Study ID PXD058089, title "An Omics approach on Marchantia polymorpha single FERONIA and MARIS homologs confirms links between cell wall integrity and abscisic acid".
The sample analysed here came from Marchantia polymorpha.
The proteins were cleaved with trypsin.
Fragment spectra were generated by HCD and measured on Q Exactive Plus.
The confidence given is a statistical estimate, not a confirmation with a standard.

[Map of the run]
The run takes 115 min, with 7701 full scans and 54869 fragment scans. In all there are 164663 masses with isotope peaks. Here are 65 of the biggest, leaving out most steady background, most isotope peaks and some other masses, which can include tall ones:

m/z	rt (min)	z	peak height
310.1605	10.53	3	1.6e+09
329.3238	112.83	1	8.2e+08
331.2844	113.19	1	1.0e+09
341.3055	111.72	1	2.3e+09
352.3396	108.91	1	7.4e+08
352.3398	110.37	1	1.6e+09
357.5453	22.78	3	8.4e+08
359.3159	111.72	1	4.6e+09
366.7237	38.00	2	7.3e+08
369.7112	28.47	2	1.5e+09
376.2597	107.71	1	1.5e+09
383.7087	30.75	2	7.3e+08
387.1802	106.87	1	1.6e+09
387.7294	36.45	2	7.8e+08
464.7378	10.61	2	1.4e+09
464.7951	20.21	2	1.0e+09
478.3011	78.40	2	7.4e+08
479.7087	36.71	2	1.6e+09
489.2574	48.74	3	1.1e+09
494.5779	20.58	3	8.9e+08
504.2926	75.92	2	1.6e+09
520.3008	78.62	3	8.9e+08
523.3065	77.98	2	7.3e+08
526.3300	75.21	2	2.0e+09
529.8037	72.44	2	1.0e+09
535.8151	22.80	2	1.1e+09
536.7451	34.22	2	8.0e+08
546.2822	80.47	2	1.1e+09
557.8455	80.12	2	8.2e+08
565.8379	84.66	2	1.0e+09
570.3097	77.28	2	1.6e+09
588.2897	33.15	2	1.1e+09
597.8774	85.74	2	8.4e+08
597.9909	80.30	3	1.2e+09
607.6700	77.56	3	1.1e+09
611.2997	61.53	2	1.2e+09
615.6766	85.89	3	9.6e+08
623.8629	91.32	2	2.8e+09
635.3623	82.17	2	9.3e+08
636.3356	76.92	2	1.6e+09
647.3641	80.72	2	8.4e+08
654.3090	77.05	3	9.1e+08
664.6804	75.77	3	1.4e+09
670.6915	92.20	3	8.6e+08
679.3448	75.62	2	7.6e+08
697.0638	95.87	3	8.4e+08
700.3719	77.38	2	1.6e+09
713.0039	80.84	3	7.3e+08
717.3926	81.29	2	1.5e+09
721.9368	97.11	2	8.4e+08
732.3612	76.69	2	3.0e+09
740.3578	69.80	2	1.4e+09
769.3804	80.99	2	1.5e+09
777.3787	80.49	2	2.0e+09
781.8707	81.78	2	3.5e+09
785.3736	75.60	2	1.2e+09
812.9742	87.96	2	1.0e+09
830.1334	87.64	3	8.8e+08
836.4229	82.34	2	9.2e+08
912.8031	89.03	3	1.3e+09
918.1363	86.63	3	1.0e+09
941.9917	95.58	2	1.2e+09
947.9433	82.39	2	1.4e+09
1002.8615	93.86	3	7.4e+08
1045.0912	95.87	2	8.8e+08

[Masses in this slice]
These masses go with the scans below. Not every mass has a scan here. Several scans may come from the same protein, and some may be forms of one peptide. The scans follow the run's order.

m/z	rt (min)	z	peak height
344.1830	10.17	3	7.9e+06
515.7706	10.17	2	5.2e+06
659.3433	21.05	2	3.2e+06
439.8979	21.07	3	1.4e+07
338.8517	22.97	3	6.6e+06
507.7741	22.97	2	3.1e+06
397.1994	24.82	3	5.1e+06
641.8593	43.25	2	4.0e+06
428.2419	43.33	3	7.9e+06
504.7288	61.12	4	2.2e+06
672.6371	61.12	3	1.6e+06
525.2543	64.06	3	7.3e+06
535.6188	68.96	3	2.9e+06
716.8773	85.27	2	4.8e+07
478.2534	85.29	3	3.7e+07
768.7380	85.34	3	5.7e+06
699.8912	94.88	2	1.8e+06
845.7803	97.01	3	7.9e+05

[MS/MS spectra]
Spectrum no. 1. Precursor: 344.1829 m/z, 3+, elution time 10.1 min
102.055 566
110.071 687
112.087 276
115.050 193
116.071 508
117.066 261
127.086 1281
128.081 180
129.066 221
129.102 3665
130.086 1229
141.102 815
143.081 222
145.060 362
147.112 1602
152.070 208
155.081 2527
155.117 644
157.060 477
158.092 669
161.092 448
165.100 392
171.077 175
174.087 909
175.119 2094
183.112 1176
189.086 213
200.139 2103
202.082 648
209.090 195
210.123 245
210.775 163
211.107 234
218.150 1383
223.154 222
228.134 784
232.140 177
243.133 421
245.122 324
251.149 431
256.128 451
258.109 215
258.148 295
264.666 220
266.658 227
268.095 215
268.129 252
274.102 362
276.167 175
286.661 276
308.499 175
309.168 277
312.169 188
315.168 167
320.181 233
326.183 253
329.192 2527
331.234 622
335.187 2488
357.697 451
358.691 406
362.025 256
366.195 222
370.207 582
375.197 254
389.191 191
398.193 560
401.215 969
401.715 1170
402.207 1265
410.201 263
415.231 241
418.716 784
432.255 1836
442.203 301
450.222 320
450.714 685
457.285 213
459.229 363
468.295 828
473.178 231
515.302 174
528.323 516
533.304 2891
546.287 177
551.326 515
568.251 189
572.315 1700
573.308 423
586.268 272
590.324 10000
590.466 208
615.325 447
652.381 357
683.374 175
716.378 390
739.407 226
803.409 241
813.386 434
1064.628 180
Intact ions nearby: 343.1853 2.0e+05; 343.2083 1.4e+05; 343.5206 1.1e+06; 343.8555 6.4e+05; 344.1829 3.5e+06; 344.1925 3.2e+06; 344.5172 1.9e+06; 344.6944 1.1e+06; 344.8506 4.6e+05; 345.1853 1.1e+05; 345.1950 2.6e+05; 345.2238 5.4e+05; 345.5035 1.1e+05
Candidate peptides:
1. INSTM(ox)HIAK - 0.99
Explained peaks: 110.071 is Imm-H, 129.102 is y1-18, 130.086 is y1-17, 147.112 is y1, 200.139 is a2, 210.123 is b2-18, 211.107 is b2-17, 218.150 is y2, 228.134 is b2, 315.168 is b3, 331.234 is y3, 358.691 is y6^2, 370.207 is y7-64^2, 398.193 is b7-18^2, 402.207 is y7^2, 450.222 is y8-18^2, 450.714 is y8-17^2, 459.229 is y8^2, 468.295 is y4, 473.178 is int STM(ox)H, 551.326 is y5-64, 615.325 is y5, 652.381 is y6-64, 716.378 is y6, 739.407 is y7-64, 803.409 is y7, 813.386 is b7

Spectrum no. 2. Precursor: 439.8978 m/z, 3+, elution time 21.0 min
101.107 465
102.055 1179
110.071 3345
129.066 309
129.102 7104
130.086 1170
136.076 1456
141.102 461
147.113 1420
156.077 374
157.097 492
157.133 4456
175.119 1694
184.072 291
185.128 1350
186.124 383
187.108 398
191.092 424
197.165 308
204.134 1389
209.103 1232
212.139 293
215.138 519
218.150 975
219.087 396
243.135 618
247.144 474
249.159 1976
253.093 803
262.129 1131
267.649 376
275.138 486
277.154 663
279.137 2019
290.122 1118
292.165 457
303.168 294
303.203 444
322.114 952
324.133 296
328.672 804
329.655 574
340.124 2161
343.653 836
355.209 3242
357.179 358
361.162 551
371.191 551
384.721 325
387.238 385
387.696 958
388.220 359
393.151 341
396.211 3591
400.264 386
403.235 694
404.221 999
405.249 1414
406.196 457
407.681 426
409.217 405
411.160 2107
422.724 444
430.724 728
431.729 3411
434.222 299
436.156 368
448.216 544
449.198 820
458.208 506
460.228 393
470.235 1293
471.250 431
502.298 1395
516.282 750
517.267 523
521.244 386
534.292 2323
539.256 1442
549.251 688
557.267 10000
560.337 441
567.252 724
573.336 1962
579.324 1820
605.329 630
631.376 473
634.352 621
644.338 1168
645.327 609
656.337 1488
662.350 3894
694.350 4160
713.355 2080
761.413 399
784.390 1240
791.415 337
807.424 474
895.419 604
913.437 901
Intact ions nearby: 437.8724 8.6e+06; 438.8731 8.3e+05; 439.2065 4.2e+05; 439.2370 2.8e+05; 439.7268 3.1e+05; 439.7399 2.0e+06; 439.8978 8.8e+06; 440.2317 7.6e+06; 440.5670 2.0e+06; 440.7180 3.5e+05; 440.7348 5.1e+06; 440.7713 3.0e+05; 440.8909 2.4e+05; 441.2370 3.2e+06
Candidate peptides:
1. KYIEAGVSDHAK - 0.99
Explained peaks: 101.107 is a1, 102.055 is Imm-E, 110.071 is Imm-H, 129.066 is int AG, 129.102 is y1-18, 130.086 is y1-17, 136.076 is Imm-Y, 147.113 is y1, 157.097 is int GV, 187.108 is int VS, 209.103 is int HA, 215.138 is int IE-28, 218.150 is y2, 243.135 is int IE, 249.159 is int YI-28, 253.093 is int DH, 267.649 is b4^2, 275.138 is b2-17, 277.154 is int YI, 279.137 is y5^2, 292.165 is b2, 303.168 is b5^2, 322.114 is int SDH-18, 324.133 is int DHA, 328.672 is y6^2, 340.124 is int SDH, 355.209 is y3, 357.179 is y7^2, 371.191 is int IEAG, 387.238 is b3-18, 388.220 is b3-17, 405.249 is b3, 406.196 is int YIE, 411.160 is int SDHA, 434.222 is p-17^3, 448.216 is y9-18^2, 470.235 is y4, 516.282 is b4-18, 517.267 is b4-17, 534.292 is b4, 539.256 is y5-18, 557.267 is y5, 605.329 is b5, 634.352 is a6, 644.338 is b6-18, 645.327 is b6-17, 656.337 is y6, 662.350 is b6, 713.355 is y7, 761.413 is b7, 784.390 is y8, 895.419 is y9-18, 913.437 is y9

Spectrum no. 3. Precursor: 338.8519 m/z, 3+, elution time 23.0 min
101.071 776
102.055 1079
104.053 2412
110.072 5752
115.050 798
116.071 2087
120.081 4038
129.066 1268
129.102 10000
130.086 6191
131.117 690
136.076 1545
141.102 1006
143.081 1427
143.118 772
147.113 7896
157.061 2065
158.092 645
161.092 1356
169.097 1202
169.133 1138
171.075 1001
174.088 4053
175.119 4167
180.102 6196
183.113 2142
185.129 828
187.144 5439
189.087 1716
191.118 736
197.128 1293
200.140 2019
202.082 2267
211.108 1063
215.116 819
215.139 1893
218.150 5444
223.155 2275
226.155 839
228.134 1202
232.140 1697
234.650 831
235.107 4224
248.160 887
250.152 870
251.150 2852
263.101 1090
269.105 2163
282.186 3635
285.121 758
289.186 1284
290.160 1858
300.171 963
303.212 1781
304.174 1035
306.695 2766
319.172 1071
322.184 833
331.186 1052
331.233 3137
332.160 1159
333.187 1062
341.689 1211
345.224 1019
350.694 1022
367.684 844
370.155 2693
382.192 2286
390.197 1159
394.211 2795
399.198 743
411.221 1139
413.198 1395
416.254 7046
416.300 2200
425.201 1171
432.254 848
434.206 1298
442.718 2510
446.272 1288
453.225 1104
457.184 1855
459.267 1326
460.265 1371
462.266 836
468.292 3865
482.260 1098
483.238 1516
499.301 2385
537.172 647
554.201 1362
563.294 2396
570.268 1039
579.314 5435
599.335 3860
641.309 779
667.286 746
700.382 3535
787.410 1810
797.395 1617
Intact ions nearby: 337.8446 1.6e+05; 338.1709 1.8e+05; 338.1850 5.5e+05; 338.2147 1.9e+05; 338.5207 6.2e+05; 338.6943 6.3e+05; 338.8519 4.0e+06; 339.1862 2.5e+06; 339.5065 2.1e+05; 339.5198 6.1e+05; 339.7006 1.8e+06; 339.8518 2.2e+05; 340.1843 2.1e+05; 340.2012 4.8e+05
Relative to scan 1, this peptide measures about 15.99 Da lighter. The peaks in common include scan 1's b2, y1, y2, y3 and y4. Moved by the same mass, divided by the ion's charge: scan 1's b7 to 797.395, y5 to 599.335, y6 to 700.382, y6^2 to 350.694, y7 to 787.410.
Candidate peptides:
1. INSTMHIAK - 0.99
Explained peaks: 104.053 is Imm-M, 110.072 is Imm-H, 129.102 is y1-18, 130.086 is y1-17, 147.113 is y1, 200.140 is a2, 211.108 is b2-17, 218.150 is y2, 228.134 is b2, 234.650 is y4^2, 300.171 is y5^2, 331.233 is y3, 341.689 is y6-18^2, 350.694 is y6^2, 370.155 is int TMH, 382.192 is int MHI, 390.197 is b7-18^2, 394.211 is y7^2, 399.198 is b7^2, 442.718 is y8-17^2, 453.225 is int MHIA, 457.184 is int STMH, 468.292 is y4, 483.238 is int TMHI, 599.335 is y5, 667.286 is b6-17, 700.382 is y6, 787.410 is y7, 797.395 is b7

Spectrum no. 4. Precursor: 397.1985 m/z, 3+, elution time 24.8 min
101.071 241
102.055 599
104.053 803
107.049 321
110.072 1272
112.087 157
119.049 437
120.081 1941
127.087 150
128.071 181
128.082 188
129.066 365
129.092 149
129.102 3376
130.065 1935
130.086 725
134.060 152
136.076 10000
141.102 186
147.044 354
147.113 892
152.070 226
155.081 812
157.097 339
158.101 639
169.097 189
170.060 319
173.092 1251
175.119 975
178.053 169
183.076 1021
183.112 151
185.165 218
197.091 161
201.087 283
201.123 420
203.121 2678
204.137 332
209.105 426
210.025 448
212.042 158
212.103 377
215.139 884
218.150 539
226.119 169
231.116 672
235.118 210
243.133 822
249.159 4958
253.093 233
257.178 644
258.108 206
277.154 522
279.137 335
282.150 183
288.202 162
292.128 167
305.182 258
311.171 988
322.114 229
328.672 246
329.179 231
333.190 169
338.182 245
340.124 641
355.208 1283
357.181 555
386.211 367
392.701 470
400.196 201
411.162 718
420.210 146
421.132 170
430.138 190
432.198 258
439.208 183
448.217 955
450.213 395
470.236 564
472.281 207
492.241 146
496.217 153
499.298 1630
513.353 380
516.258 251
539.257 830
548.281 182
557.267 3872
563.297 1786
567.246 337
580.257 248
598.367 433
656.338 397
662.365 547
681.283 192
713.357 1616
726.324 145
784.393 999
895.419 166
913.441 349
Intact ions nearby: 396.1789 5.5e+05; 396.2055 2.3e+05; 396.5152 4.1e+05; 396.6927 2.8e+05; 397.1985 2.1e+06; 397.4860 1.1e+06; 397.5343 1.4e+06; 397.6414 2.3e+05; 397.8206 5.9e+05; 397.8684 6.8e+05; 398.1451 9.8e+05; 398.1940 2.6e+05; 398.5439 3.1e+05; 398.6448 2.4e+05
Compared with scan 2, this peptide measures about 128.10 Da lighter. Shared peaks include that scan's y5, y5^2, y6, y6^2, y7, y7^2, y8 and y9. Moved by the same mass: scan 2's b3 to 277.154 (b2 here).
Candidate peptides:
1. YIEAGVSDHAK - 0.99
Explained peaks: 101.071 is int AG-28, 102.055 is Imm-E, 110.072 is Imm-H, 129.066 is int AG, 129.102 is y1-18, 130.086 is y1-17, 136.076 is Imm-Y, 147.113 is y1, 157.097 is int GV, 173.092 is int EA-28, 183.076 is int EA-18, 201.087 is int EA, 201.123 is y2-17, 209.105 is int HA, 215.139 is int IE-28, 218.150 is y2, 243.133 is int IE, 249.159 is a2, 253.093 is int DH, 258.108 is int EAG, 277.154 is b2, 279.137 is y5^2, 322.114 is int SDH-18, 328.672 is y6^2, 338.182 is y3-17, 340.124 is int SDH, 355.208 is y3, 357.181 is y7^2, 392.701 is y8^2, 411.162 is int SDHA, 448.217 is y9-18^2, 470.236 is y4, 539.257 is y5-18, 557.267 is y5, 656.338 is y6, 713.357 is y7, 784.393 is y8, 895.419 is y9-18, 913.441 is y9

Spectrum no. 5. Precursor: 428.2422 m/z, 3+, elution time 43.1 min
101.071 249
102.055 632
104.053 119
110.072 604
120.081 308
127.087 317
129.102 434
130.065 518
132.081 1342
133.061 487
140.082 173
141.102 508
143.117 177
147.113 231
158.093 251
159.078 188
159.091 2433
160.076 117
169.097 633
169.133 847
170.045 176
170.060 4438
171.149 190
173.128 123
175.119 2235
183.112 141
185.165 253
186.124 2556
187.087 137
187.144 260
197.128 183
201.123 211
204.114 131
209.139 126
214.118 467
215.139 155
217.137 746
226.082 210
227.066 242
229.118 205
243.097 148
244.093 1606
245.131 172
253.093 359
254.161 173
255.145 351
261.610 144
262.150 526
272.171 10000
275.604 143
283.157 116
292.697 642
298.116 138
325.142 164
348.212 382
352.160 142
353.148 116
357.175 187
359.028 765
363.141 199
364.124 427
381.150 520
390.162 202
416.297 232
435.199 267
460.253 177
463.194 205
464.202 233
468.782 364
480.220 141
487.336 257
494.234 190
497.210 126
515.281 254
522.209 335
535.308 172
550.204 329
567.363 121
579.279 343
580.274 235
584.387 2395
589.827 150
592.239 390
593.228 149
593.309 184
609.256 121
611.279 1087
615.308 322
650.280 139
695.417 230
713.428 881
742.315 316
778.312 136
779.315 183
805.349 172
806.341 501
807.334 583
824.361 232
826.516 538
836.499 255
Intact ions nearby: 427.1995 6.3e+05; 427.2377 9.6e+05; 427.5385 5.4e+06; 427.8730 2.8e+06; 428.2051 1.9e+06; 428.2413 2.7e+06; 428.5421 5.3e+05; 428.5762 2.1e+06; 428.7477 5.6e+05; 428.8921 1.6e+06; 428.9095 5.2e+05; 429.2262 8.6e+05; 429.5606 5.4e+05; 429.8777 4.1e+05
Candidate peptides:
1. NVDQIEPALKR - 0.99
Explained peaks: 101.071 is Imm-Q, 102.055 is Imm-E, 158.093 is y1-17, 175.119 is y1, 186.124 is a2, 214.118 is b2, 292.697 is y5^2, 348.212 is y6-18^2, 357.175 is int DQI, 416.297 is y3, 468.782 is y8-18^2, 487.336 is y4, 535.308 is y9^2, 567.363 is y5-17, 584.387 is y5, 695.417 is y6-18, 713.428 is y6, 826.516 is y7

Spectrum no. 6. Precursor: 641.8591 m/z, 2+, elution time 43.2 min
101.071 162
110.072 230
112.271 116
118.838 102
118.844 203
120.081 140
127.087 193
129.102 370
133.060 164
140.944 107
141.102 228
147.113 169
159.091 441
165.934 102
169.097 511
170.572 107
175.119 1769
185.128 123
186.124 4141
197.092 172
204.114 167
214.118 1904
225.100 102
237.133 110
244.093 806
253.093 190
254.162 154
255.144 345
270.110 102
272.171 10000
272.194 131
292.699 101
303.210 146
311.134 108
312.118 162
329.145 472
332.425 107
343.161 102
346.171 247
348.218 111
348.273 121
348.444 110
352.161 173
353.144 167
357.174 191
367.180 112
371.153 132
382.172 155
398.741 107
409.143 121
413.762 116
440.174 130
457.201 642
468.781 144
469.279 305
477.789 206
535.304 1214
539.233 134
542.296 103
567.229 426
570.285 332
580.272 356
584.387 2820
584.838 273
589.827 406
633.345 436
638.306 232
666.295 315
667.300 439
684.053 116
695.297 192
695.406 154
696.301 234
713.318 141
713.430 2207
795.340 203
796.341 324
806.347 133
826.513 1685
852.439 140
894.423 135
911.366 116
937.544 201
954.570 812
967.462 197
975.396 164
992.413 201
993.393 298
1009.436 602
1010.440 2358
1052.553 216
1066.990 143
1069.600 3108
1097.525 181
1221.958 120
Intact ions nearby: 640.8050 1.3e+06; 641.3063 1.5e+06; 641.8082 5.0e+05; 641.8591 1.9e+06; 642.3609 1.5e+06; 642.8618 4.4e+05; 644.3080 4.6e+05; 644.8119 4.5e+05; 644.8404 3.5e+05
Same neutral mass as scan 5, in a different charge state and at about the same time. Recurring here: that scan's b2, y1, y5, y5^2, y6, y7 and y9^2.
Candidate peptides:
1. NVDQIEPALKR - 0.99
Explained peaks: 101.071 is Imm-Q, 141.102 is int PA-28, 169.097 is int PA, 175.119 is y1, 185.128 is int AL, 186.124 is a2, 197.092 is b2-17, 214.118 is b2, 244.093 is int DQ, 292.699 is y5^2, 303.210 is y2, 311.134 is b3-18, 312.118 is b3-17, 329.145 is b3, 343.161 is int VDQ, 357.174 is int DQI, 413.762 is y7^2, 440.174 is b4-17, 457.201 is b4, 468.781 is y8-18^2, 469.279 is y8-17^2, 477.789 is y8^2, 535.304 is y9^2, 542.296 is a5, 570.285 is b5, 584.387 is y5, 584.838 is y10^2, 633.345 is p-17^2, 713.430 is y6, 826.513 is y7, 937.544 is y8-17, 954.570 is y8, 1069.600 is y9
Probable second peptide in the scan: WQDHVEVDPR (2+), giving 272.171 is y2, 567.229 is b4, 666.295 is b5, 795.340 is b6, 1009.436 is b8

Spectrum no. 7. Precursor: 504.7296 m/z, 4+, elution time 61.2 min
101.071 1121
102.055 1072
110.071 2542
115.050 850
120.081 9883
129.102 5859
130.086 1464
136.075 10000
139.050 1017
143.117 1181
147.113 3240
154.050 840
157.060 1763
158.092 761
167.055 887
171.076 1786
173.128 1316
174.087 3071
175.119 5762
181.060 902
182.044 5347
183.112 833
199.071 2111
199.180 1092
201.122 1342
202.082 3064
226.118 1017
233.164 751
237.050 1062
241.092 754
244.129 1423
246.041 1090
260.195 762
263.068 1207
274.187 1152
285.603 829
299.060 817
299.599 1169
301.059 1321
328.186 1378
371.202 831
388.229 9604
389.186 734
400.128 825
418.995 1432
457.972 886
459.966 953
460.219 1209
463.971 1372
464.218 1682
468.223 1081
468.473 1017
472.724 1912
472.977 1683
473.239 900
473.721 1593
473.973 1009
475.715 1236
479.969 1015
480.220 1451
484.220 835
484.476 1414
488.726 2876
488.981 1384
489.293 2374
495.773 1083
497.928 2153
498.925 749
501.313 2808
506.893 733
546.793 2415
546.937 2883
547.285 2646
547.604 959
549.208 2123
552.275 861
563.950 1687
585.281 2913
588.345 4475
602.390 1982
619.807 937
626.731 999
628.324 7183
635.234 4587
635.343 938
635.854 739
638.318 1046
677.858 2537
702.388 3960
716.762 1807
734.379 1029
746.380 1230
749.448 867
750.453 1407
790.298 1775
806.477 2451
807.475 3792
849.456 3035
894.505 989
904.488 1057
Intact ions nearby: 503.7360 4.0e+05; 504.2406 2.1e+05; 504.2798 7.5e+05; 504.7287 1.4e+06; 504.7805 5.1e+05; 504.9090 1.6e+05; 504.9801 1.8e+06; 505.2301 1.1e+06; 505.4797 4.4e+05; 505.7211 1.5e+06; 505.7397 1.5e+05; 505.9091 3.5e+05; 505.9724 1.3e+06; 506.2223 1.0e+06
Candidate peptides:
1. DM(ox)DM(ox)HVYDKFNSINVR - 0.99
Explained peaks: 110.071 is Imm-H, 120.081 is Imm-F, 136.075 is Imm-Y, 158.092 is y1-17, 175.119 is y1, 199.071 is b2-64, 263.068 is b2, 274.187 is y2, 371.202 is y3-17, 388.229 is y3, 400.128 is int DM(ox)H, 488.726 is p-64^4, 488.981 is p-64^4 13C, 497.928 is y12^3, 501.313 is y4, 546.793 is y9^2, 546.937 is y13^3, 585.281 is y14^3, 588.345 is y5, 619.807 is y10-17^2, 628.324 is y10^2, 677.858 is y11^2, 702.388 is y6, 746.380 is y12^2, 849.456 is y7

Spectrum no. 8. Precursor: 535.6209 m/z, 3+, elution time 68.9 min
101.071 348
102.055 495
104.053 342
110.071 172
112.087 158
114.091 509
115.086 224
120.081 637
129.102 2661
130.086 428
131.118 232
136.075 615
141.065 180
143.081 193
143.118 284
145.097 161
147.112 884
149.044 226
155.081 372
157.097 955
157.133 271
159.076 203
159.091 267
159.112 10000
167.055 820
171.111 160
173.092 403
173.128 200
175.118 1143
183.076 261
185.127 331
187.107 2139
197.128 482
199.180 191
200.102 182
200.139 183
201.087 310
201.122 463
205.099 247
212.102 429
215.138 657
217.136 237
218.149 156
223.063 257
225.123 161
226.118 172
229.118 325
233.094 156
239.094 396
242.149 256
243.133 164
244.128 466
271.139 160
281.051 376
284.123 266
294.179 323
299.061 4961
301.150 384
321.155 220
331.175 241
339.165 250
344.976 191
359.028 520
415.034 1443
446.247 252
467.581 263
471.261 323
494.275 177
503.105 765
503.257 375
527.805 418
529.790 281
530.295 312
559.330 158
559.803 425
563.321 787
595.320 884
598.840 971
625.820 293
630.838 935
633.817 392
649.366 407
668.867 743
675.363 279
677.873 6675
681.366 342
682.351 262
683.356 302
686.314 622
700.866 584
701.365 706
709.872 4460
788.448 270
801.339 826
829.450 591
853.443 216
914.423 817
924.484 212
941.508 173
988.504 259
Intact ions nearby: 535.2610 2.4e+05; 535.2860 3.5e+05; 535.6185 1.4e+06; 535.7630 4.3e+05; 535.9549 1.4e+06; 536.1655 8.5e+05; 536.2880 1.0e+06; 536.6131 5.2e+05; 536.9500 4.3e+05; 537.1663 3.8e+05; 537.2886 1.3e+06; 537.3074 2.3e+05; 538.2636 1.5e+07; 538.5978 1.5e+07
Candidate peptides:
1. SVGTAALAM(ox)VEEVRR - 0.99
Explained peaks: 102.055 is Imm-E, 104.053 is Imm-M, 112.087 is Imm-R-17, 159.112 is a2, 175.118 is y1, 187.107 is b2, 226.118 is b3-18, 244.128 is b3, 301.150 is int GTAA, 471.261 is y8-64^2, 503.257 is y8^2, 527.805 is y9-64^2, 559.330 is y4, 559.803 is y9^2, 563.321 is y10-64^2, 595.320 is y10^2, 598.840 is y11-64^2, 630.838 is y11^2, 649.366 is y12-64^2, 677.873 is y13-64^2, 681.366 is y12^2, 700.866 is y13-18^2, 701.365 is y13-17^2, 709.872 is y13^2, 941.508 is y8-64

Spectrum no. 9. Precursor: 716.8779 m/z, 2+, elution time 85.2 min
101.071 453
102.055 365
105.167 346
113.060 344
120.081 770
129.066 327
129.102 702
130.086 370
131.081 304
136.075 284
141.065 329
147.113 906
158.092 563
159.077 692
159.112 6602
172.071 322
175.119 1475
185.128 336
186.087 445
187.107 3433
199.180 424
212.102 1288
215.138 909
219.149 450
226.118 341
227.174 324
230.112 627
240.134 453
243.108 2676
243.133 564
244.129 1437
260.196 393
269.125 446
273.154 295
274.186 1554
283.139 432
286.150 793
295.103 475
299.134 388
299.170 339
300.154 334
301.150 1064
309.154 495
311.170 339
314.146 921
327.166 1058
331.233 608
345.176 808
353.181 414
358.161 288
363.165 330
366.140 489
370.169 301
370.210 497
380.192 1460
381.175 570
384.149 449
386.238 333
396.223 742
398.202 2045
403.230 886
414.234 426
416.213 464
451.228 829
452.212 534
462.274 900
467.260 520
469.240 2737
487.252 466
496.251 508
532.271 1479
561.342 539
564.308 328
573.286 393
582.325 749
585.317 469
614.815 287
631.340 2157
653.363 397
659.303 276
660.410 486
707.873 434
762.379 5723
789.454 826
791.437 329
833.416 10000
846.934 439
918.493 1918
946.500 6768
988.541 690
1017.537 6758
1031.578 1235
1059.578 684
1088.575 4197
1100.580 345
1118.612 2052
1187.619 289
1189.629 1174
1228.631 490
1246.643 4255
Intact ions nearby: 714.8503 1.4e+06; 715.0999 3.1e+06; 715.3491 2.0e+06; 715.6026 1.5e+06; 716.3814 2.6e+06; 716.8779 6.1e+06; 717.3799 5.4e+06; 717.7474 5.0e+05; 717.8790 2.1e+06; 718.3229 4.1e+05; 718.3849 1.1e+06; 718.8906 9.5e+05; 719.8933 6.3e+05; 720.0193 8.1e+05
Against scan 8, this peptide measures about 172.10 Da lighter. Recurring here: scan 8's b2, b3 and y1.
Candidate peptides:
1. SVGTAALAMVEEVR - 0.99
Explained peaks: 102.055 is Imm-E, 131.081 is int GT-28, 141.065 is int GT-18, 158.092 is y1-17, 159.077 is int GT, 159.112 is a2, 175.119 is y1, 185.128 is int AL, 187.107 is b2, 212.102 is int GTA-18, 226.118 is b3-18, 230.112 is int GTA, 244.129 is b3, 274.186 is y2, 301.150 is int GTAA, 327.166 is b4-18, 345.176 is b4, 358.161 is int VEE, 398.202 is b5-18, 403.230 is y3, 416.213 is b5, 469.240 is b6-18, 487.252 is b6, 532.271 is y4, 582.325 is b7-18, 614.815 is y12-18^2, 631.340 is y5, 653.363 is b8-18, 707.873 is p-18^2, 762.379 is y6, 833.416 is y7, 946.500 is y8, 1017.537 is y9, 1088.575 is y10, 1189.629 is y11, 1228.631 is y12-18, 1246.643 is y12

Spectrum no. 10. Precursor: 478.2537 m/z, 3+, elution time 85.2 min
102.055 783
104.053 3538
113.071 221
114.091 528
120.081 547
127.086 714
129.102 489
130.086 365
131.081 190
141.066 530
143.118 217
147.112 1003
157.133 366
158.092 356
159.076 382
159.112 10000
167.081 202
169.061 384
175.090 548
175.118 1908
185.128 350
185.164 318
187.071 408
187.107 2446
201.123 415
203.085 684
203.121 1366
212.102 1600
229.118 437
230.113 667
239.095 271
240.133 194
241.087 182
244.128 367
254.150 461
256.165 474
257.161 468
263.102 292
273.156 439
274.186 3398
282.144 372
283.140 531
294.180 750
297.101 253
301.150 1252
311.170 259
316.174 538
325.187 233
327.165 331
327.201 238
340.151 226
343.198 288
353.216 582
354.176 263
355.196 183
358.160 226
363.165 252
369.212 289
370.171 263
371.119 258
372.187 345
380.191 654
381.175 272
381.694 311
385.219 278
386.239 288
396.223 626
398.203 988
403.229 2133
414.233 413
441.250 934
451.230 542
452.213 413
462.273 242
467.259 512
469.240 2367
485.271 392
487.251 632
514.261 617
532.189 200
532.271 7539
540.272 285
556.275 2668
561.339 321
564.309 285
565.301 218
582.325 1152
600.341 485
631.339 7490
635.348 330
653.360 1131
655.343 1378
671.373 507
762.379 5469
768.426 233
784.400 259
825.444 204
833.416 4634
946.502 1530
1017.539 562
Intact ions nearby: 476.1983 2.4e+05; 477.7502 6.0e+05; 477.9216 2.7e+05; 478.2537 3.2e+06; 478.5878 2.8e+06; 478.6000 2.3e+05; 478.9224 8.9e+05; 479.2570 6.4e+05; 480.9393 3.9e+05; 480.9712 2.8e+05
The same neutral mass as scan 9, in a different charge state and at about the same time. The peaks in common include scan 9's y2, y3, y4, y5, y6, y7, y8 and y9.
Candidate peptides:
1. SVGTAALAMVEEVR - 0.99
Explained peaks: 102.055 is Imm-E, 104.053 is Imm-M, 131.081 is int GT-28, 141.066 is int GT-18, 157.133 is int AL-28, 158.092 is y1-17, 159.076 is int GT, 159.112 is a2, 175.090 is int AM-28, 175.118 is y1, 185.128 is int AL, 187.107 is b2, 201.123 is int VE-28, 203.085 is int AM, 212.102 is int GTA-18, 229.118 is int VE, 230.113 is int GTA, 244.128 is b3, 256.165 is int AAL, 257.161 is y2-17, 274.186 is y2, 301.150 is int GTAA, 316.174 is y5^2, 327.165 is b4-18, 327.201 is int AALA, 340.151 is int VEE-18, 358.160 is int VEE, 381.694 is y6^2, 385.219 is y3-18, 398.203 is b5-18, 403.229 is y3, 469.240 is b6-18, 487.251 is b6, 514.261 is y4-18, 532.271 is y4, 582.325 is b7-18, 631.339 is y5, 653.360 is b8-18, 671.373 is b8, 762.379 is y6, 784.400 is b9-18, 833.416 is y7, 946.502 is y8, 1017.539 is y9

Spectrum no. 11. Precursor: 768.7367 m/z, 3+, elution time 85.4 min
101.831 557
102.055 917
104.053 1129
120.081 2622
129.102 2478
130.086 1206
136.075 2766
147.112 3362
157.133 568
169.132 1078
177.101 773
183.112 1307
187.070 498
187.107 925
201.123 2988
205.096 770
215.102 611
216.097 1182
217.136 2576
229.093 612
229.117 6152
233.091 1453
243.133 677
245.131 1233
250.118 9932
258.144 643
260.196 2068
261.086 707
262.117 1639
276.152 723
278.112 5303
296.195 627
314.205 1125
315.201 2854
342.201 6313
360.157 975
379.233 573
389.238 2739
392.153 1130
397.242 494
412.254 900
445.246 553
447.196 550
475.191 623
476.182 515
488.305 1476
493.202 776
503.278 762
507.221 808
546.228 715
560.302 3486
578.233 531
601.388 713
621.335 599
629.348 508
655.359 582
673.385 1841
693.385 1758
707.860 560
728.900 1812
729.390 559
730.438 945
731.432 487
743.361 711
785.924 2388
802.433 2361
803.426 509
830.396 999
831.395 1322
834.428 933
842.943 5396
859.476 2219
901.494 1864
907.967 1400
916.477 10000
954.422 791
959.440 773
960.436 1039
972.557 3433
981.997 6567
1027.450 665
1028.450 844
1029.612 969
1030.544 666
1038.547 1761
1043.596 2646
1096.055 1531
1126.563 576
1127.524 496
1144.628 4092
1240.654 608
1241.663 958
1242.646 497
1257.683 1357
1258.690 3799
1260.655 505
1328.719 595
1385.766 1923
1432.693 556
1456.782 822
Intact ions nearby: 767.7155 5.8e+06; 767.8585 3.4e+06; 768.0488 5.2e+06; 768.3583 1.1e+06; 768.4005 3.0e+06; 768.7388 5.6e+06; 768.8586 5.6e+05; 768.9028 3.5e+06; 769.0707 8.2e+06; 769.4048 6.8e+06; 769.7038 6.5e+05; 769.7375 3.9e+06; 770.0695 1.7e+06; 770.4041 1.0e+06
Candidate peptides:
1. LDIMFNNAGAIDKVEIGGGELK - 0.99
Explained peaks: 102.055 is Imm-E, 104.053 is Imm-M, 120.081 is Imm-F, 129.102 is y1-18, 130.086 is y1-17, 147.112 is y1, 187.070 is int GE, 201.123 is a2, 217.136 is int IM-28, 229.093 is int NN, 229.117 is b2, 243.133 is int EI, 245.131 is int IM, 260.196 is y2, 262.117 is int FN, 314.205 is a3, 342.201 is b3, 360.157 is int DIM, 389.238 is y3, 447.196 is int FNNA, 503.278 is y5, 507.221 is int DIMF, 560.302 is y6, 629.348 is y12^2, 673.385 is y7, 693.385 is y14^2, 728.900 is y15^2, 743.361 is b14-17^2, 785.924 is y16^2, 802.433 is y8, 830.396 is b7-18, 834.428 is y17-17^2, 842.943 is y17^2, 901.494 is y9, 907.967 is y18-17^2, 916.477 is y18^2, 959.440 is b9-17, 981.997 is y19^2, 1038.547 is y20^2, 1096.055 is y21^2, 1144.628 is y11, 1240.654 is y12-17, 1257.683 is y12, 1328.719 is y13, 1385.766 is y14, 1456.782 is y15

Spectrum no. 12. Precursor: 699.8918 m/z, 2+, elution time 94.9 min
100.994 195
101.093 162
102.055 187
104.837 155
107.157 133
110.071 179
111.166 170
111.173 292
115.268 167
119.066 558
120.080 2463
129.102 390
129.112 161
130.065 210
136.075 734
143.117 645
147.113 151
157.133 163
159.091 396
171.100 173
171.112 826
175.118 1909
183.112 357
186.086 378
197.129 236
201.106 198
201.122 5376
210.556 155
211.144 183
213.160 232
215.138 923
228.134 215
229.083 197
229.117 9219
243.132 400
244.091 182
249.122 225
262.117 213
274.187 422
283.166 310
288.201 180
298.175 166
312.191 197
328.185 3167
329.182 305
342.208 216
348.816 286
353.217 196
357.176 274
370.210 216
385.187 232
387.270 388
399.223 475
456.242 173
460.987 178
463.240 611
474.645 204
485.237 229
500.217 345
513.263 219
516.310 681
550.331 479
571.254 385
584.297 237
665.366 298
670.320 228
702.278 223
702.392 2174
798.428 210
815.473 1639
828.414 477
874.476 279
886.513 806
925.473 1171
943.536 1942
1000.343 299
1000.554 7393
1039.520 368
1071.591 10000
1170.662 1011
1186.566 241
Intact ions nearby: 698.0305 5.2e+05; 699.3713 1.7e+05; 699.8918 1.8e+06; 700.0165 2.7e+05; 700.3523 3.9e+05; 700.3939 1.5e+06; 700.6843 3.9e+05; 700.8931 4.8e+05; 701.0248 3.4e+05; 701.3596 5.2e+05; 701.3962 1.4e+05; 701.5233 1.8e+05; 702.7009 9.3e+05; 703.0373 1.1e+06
Candidate peptides:
1. DLVAGGALWELVR - 0.99
Explained peaks: 102.055 is Imm-E, 129.112 is Imm-R, 143.117 is int VA-28, 159.091 is Imm-W, 171.112 is int VA, 175.118 is y1, 186.086 is int AGG, 201.122 is a2, 213.160 is int LV, 215.138 is int EL-28, 228.134 is int VAG, 229.117 is b2, 243.132 is int EL, 274.187 is y2, 328.185 is b3, 387.270 is y3, 399.223 is b4, 456.242 is b5, 513.263 is b6, 516.310 is y4, 584.297 is b7, 702.392 is y5, 815.473 is y6, 886.513 is y7, 943.536 is y8, 1000.554 is y9, 1071.591 is y10, 1170.662 is y11

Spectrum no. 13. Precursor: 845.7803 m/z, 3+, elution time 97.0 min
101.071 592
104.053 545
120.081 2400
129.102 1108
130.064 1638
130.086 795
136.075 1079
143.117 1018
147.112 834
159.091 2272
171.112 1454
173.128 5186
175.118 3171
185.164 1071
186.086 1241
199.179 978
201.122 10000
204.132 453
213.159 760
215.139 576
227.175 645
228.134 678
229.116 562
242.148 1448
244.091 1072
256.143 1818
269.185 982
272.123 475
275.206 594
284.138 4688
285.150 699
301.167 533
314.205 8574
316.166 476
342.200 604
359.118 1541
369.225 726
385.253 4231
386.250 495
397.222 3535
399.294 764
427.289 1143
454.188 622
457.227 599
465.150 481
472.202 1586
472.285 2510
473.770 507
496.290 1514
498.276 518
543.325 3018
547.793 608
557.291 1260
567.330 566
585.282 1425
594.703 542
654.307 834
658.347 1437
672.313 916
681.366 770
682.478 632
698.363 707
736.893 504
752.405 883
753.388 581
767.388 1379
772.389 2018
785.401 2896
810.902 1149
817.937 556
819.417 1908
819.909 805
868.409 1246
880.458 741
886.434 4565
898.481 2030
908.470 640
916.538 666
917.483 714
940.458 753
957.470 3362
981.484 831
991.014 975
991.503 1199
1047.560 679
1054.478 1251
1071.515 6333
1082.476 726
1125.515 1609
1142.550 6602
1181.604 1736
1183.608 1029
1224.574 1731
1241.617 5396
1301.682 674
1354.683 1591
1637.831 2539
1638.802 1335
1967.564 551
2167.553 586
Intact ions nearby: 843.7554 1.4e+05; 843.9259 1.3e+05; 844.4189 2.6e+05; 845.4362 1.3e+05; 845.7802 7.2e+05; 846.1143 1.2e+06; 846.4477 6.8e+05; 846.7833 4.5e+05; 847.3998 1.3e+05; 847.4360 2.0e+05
Candidate peptides:
1. SLLIDDGALPWIVANANNDASPIR - 0.99
Explained peaks: 143.117 is int VA-28, 159.091 is Imm-W, 171.112 is int VA, 173.128 is a2, 175.118 is y1, 185.164 is int IV-28, 186.086 is int AN, 199.179 is int LL-28, 201.122 is b2, 213.159 is int IV, 227.175 is int LL, 228.134 is y4-17^2, 229.116 is int ID, 242.148 is int GAL, 244.091 is int DGA, 256.143 is int PW-28, 284.138 is int PW, 314.205 is b3, 342.200 is int LID, 359.118 is int DDGA, 385.253 is y3, 397.222 is int LPW, 399.294 is a4, 427.289 is b4, 457.227 is int LIDD, 472.285 is y4, 496.290 is int PWIV, 543.325 is y5, 658.347 is y6, 681.366 is int PWIVAN, 767.388 is b8-18, 772.389 is y7, 785.401 is b8, 810.902 is y15-17^2, 819.417 is y15^2, 886.434 is y8, 898.481 is b9, 957.470 is y9, 1054.478 is y10-17, 1071.515 is y10, 1125.515 is y11-17, 1142.550 is y11, 1181.604 is b11, 1241.617 is y12, 1637.831 is y15

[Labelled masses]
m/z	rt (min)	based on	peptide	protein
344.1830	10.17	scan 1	INSTM(ox)HIAK	Uncharacterized protein (A0A176VQJ9)
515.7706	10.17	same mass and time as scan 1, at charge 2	INSTM(ox)HIAK	Uncharacterized protein (A0A176VQJ9)
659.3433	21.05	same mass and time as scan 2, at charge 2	KYIEAGVSDHAK	H(+)-exporting diphosphatase (A0A176WKK0)
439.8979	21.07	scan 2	KYIEAGVSDHAK	H(+)-exporting diphosphatase (A0A176WKK0)
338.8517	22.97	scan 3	INSTMHIAK	Uncharacterized protein (A0A176VQJ9)
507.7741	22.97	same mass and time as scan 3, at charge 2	INSTMHIAK	Uncharacterized protein (A0A176VQJ9)
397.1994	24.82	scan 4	YIEAGVSDHAK	H(+)-exporting diphosphatase (A0A176WKK0)
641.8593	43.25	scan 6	NVDQIEPALKR	H(+)-exporting diphosphatase (A0A176WKK0)
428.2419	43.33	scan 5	NVDQIEPALKR	H(+)-exporting diphosphatase (A0A176WKK0)
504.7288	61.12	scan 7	DM(ox)DM(ox)HVYDKFNSINVR	Uncharacterized protein (A0A176VQJ9)
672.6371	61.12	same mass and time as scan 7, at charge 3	DM(ox)DM(ox)HVYDKFNSINVR	Uncharacterized protein (A0A176VQJ9)
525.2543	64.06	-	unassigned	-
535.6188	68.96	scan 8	SVGTAALAM(ox)VEEVRR	H(+)-exporting diphosphatase (A0A176WKK0)
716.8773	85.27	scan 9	SVGTAALAMVEEVR	H(+)-exporting diphosphatase (A0A176WKK0)
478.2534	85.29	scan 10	SVGTAALAMVEEVR	H(+)-exporting diphosphatase (A0A176WKK0)
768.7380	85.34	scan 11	LDIMFNNAGAIDKVEIGGGELK	Uncharacterized protein (A0A176VQJ9)
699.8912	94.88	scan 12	DLVAGGALWELVR	Protein ARMADILLO REPEAT KINESIN1 (A0A176W2I2)
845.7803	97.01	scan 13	SLLIDDGALPWIVANANNDASPIR	Protein ARMADILLO REPEAT KINESIN1 (A0A176W2I2)

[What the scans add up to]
- Scans 1, 3, 7 and 11: 3 peptides of Uncharacterized protein (AXG93_1953s1440, A0A176VQJ9). These scans cover residues 120-157 and 265-273 of its 308 residues.
- Scans 2, 4, 5, 6, 8, 9 and 10: 5 peptides of H(+)-exporting diphosphatase (AXG93_4689s1650, A0A176WKK0). These scans cover residues 351-361, 595-609 and 694-705 of its 766 residues.
- Scans 12 and 13: 2 peptides of Protein ARMADILLO REPEAT KINESIN1 (AXG93_641s1030, A0A176W2I2). These scans cover residues 951-974 and 993-1005 of its 1040 residues.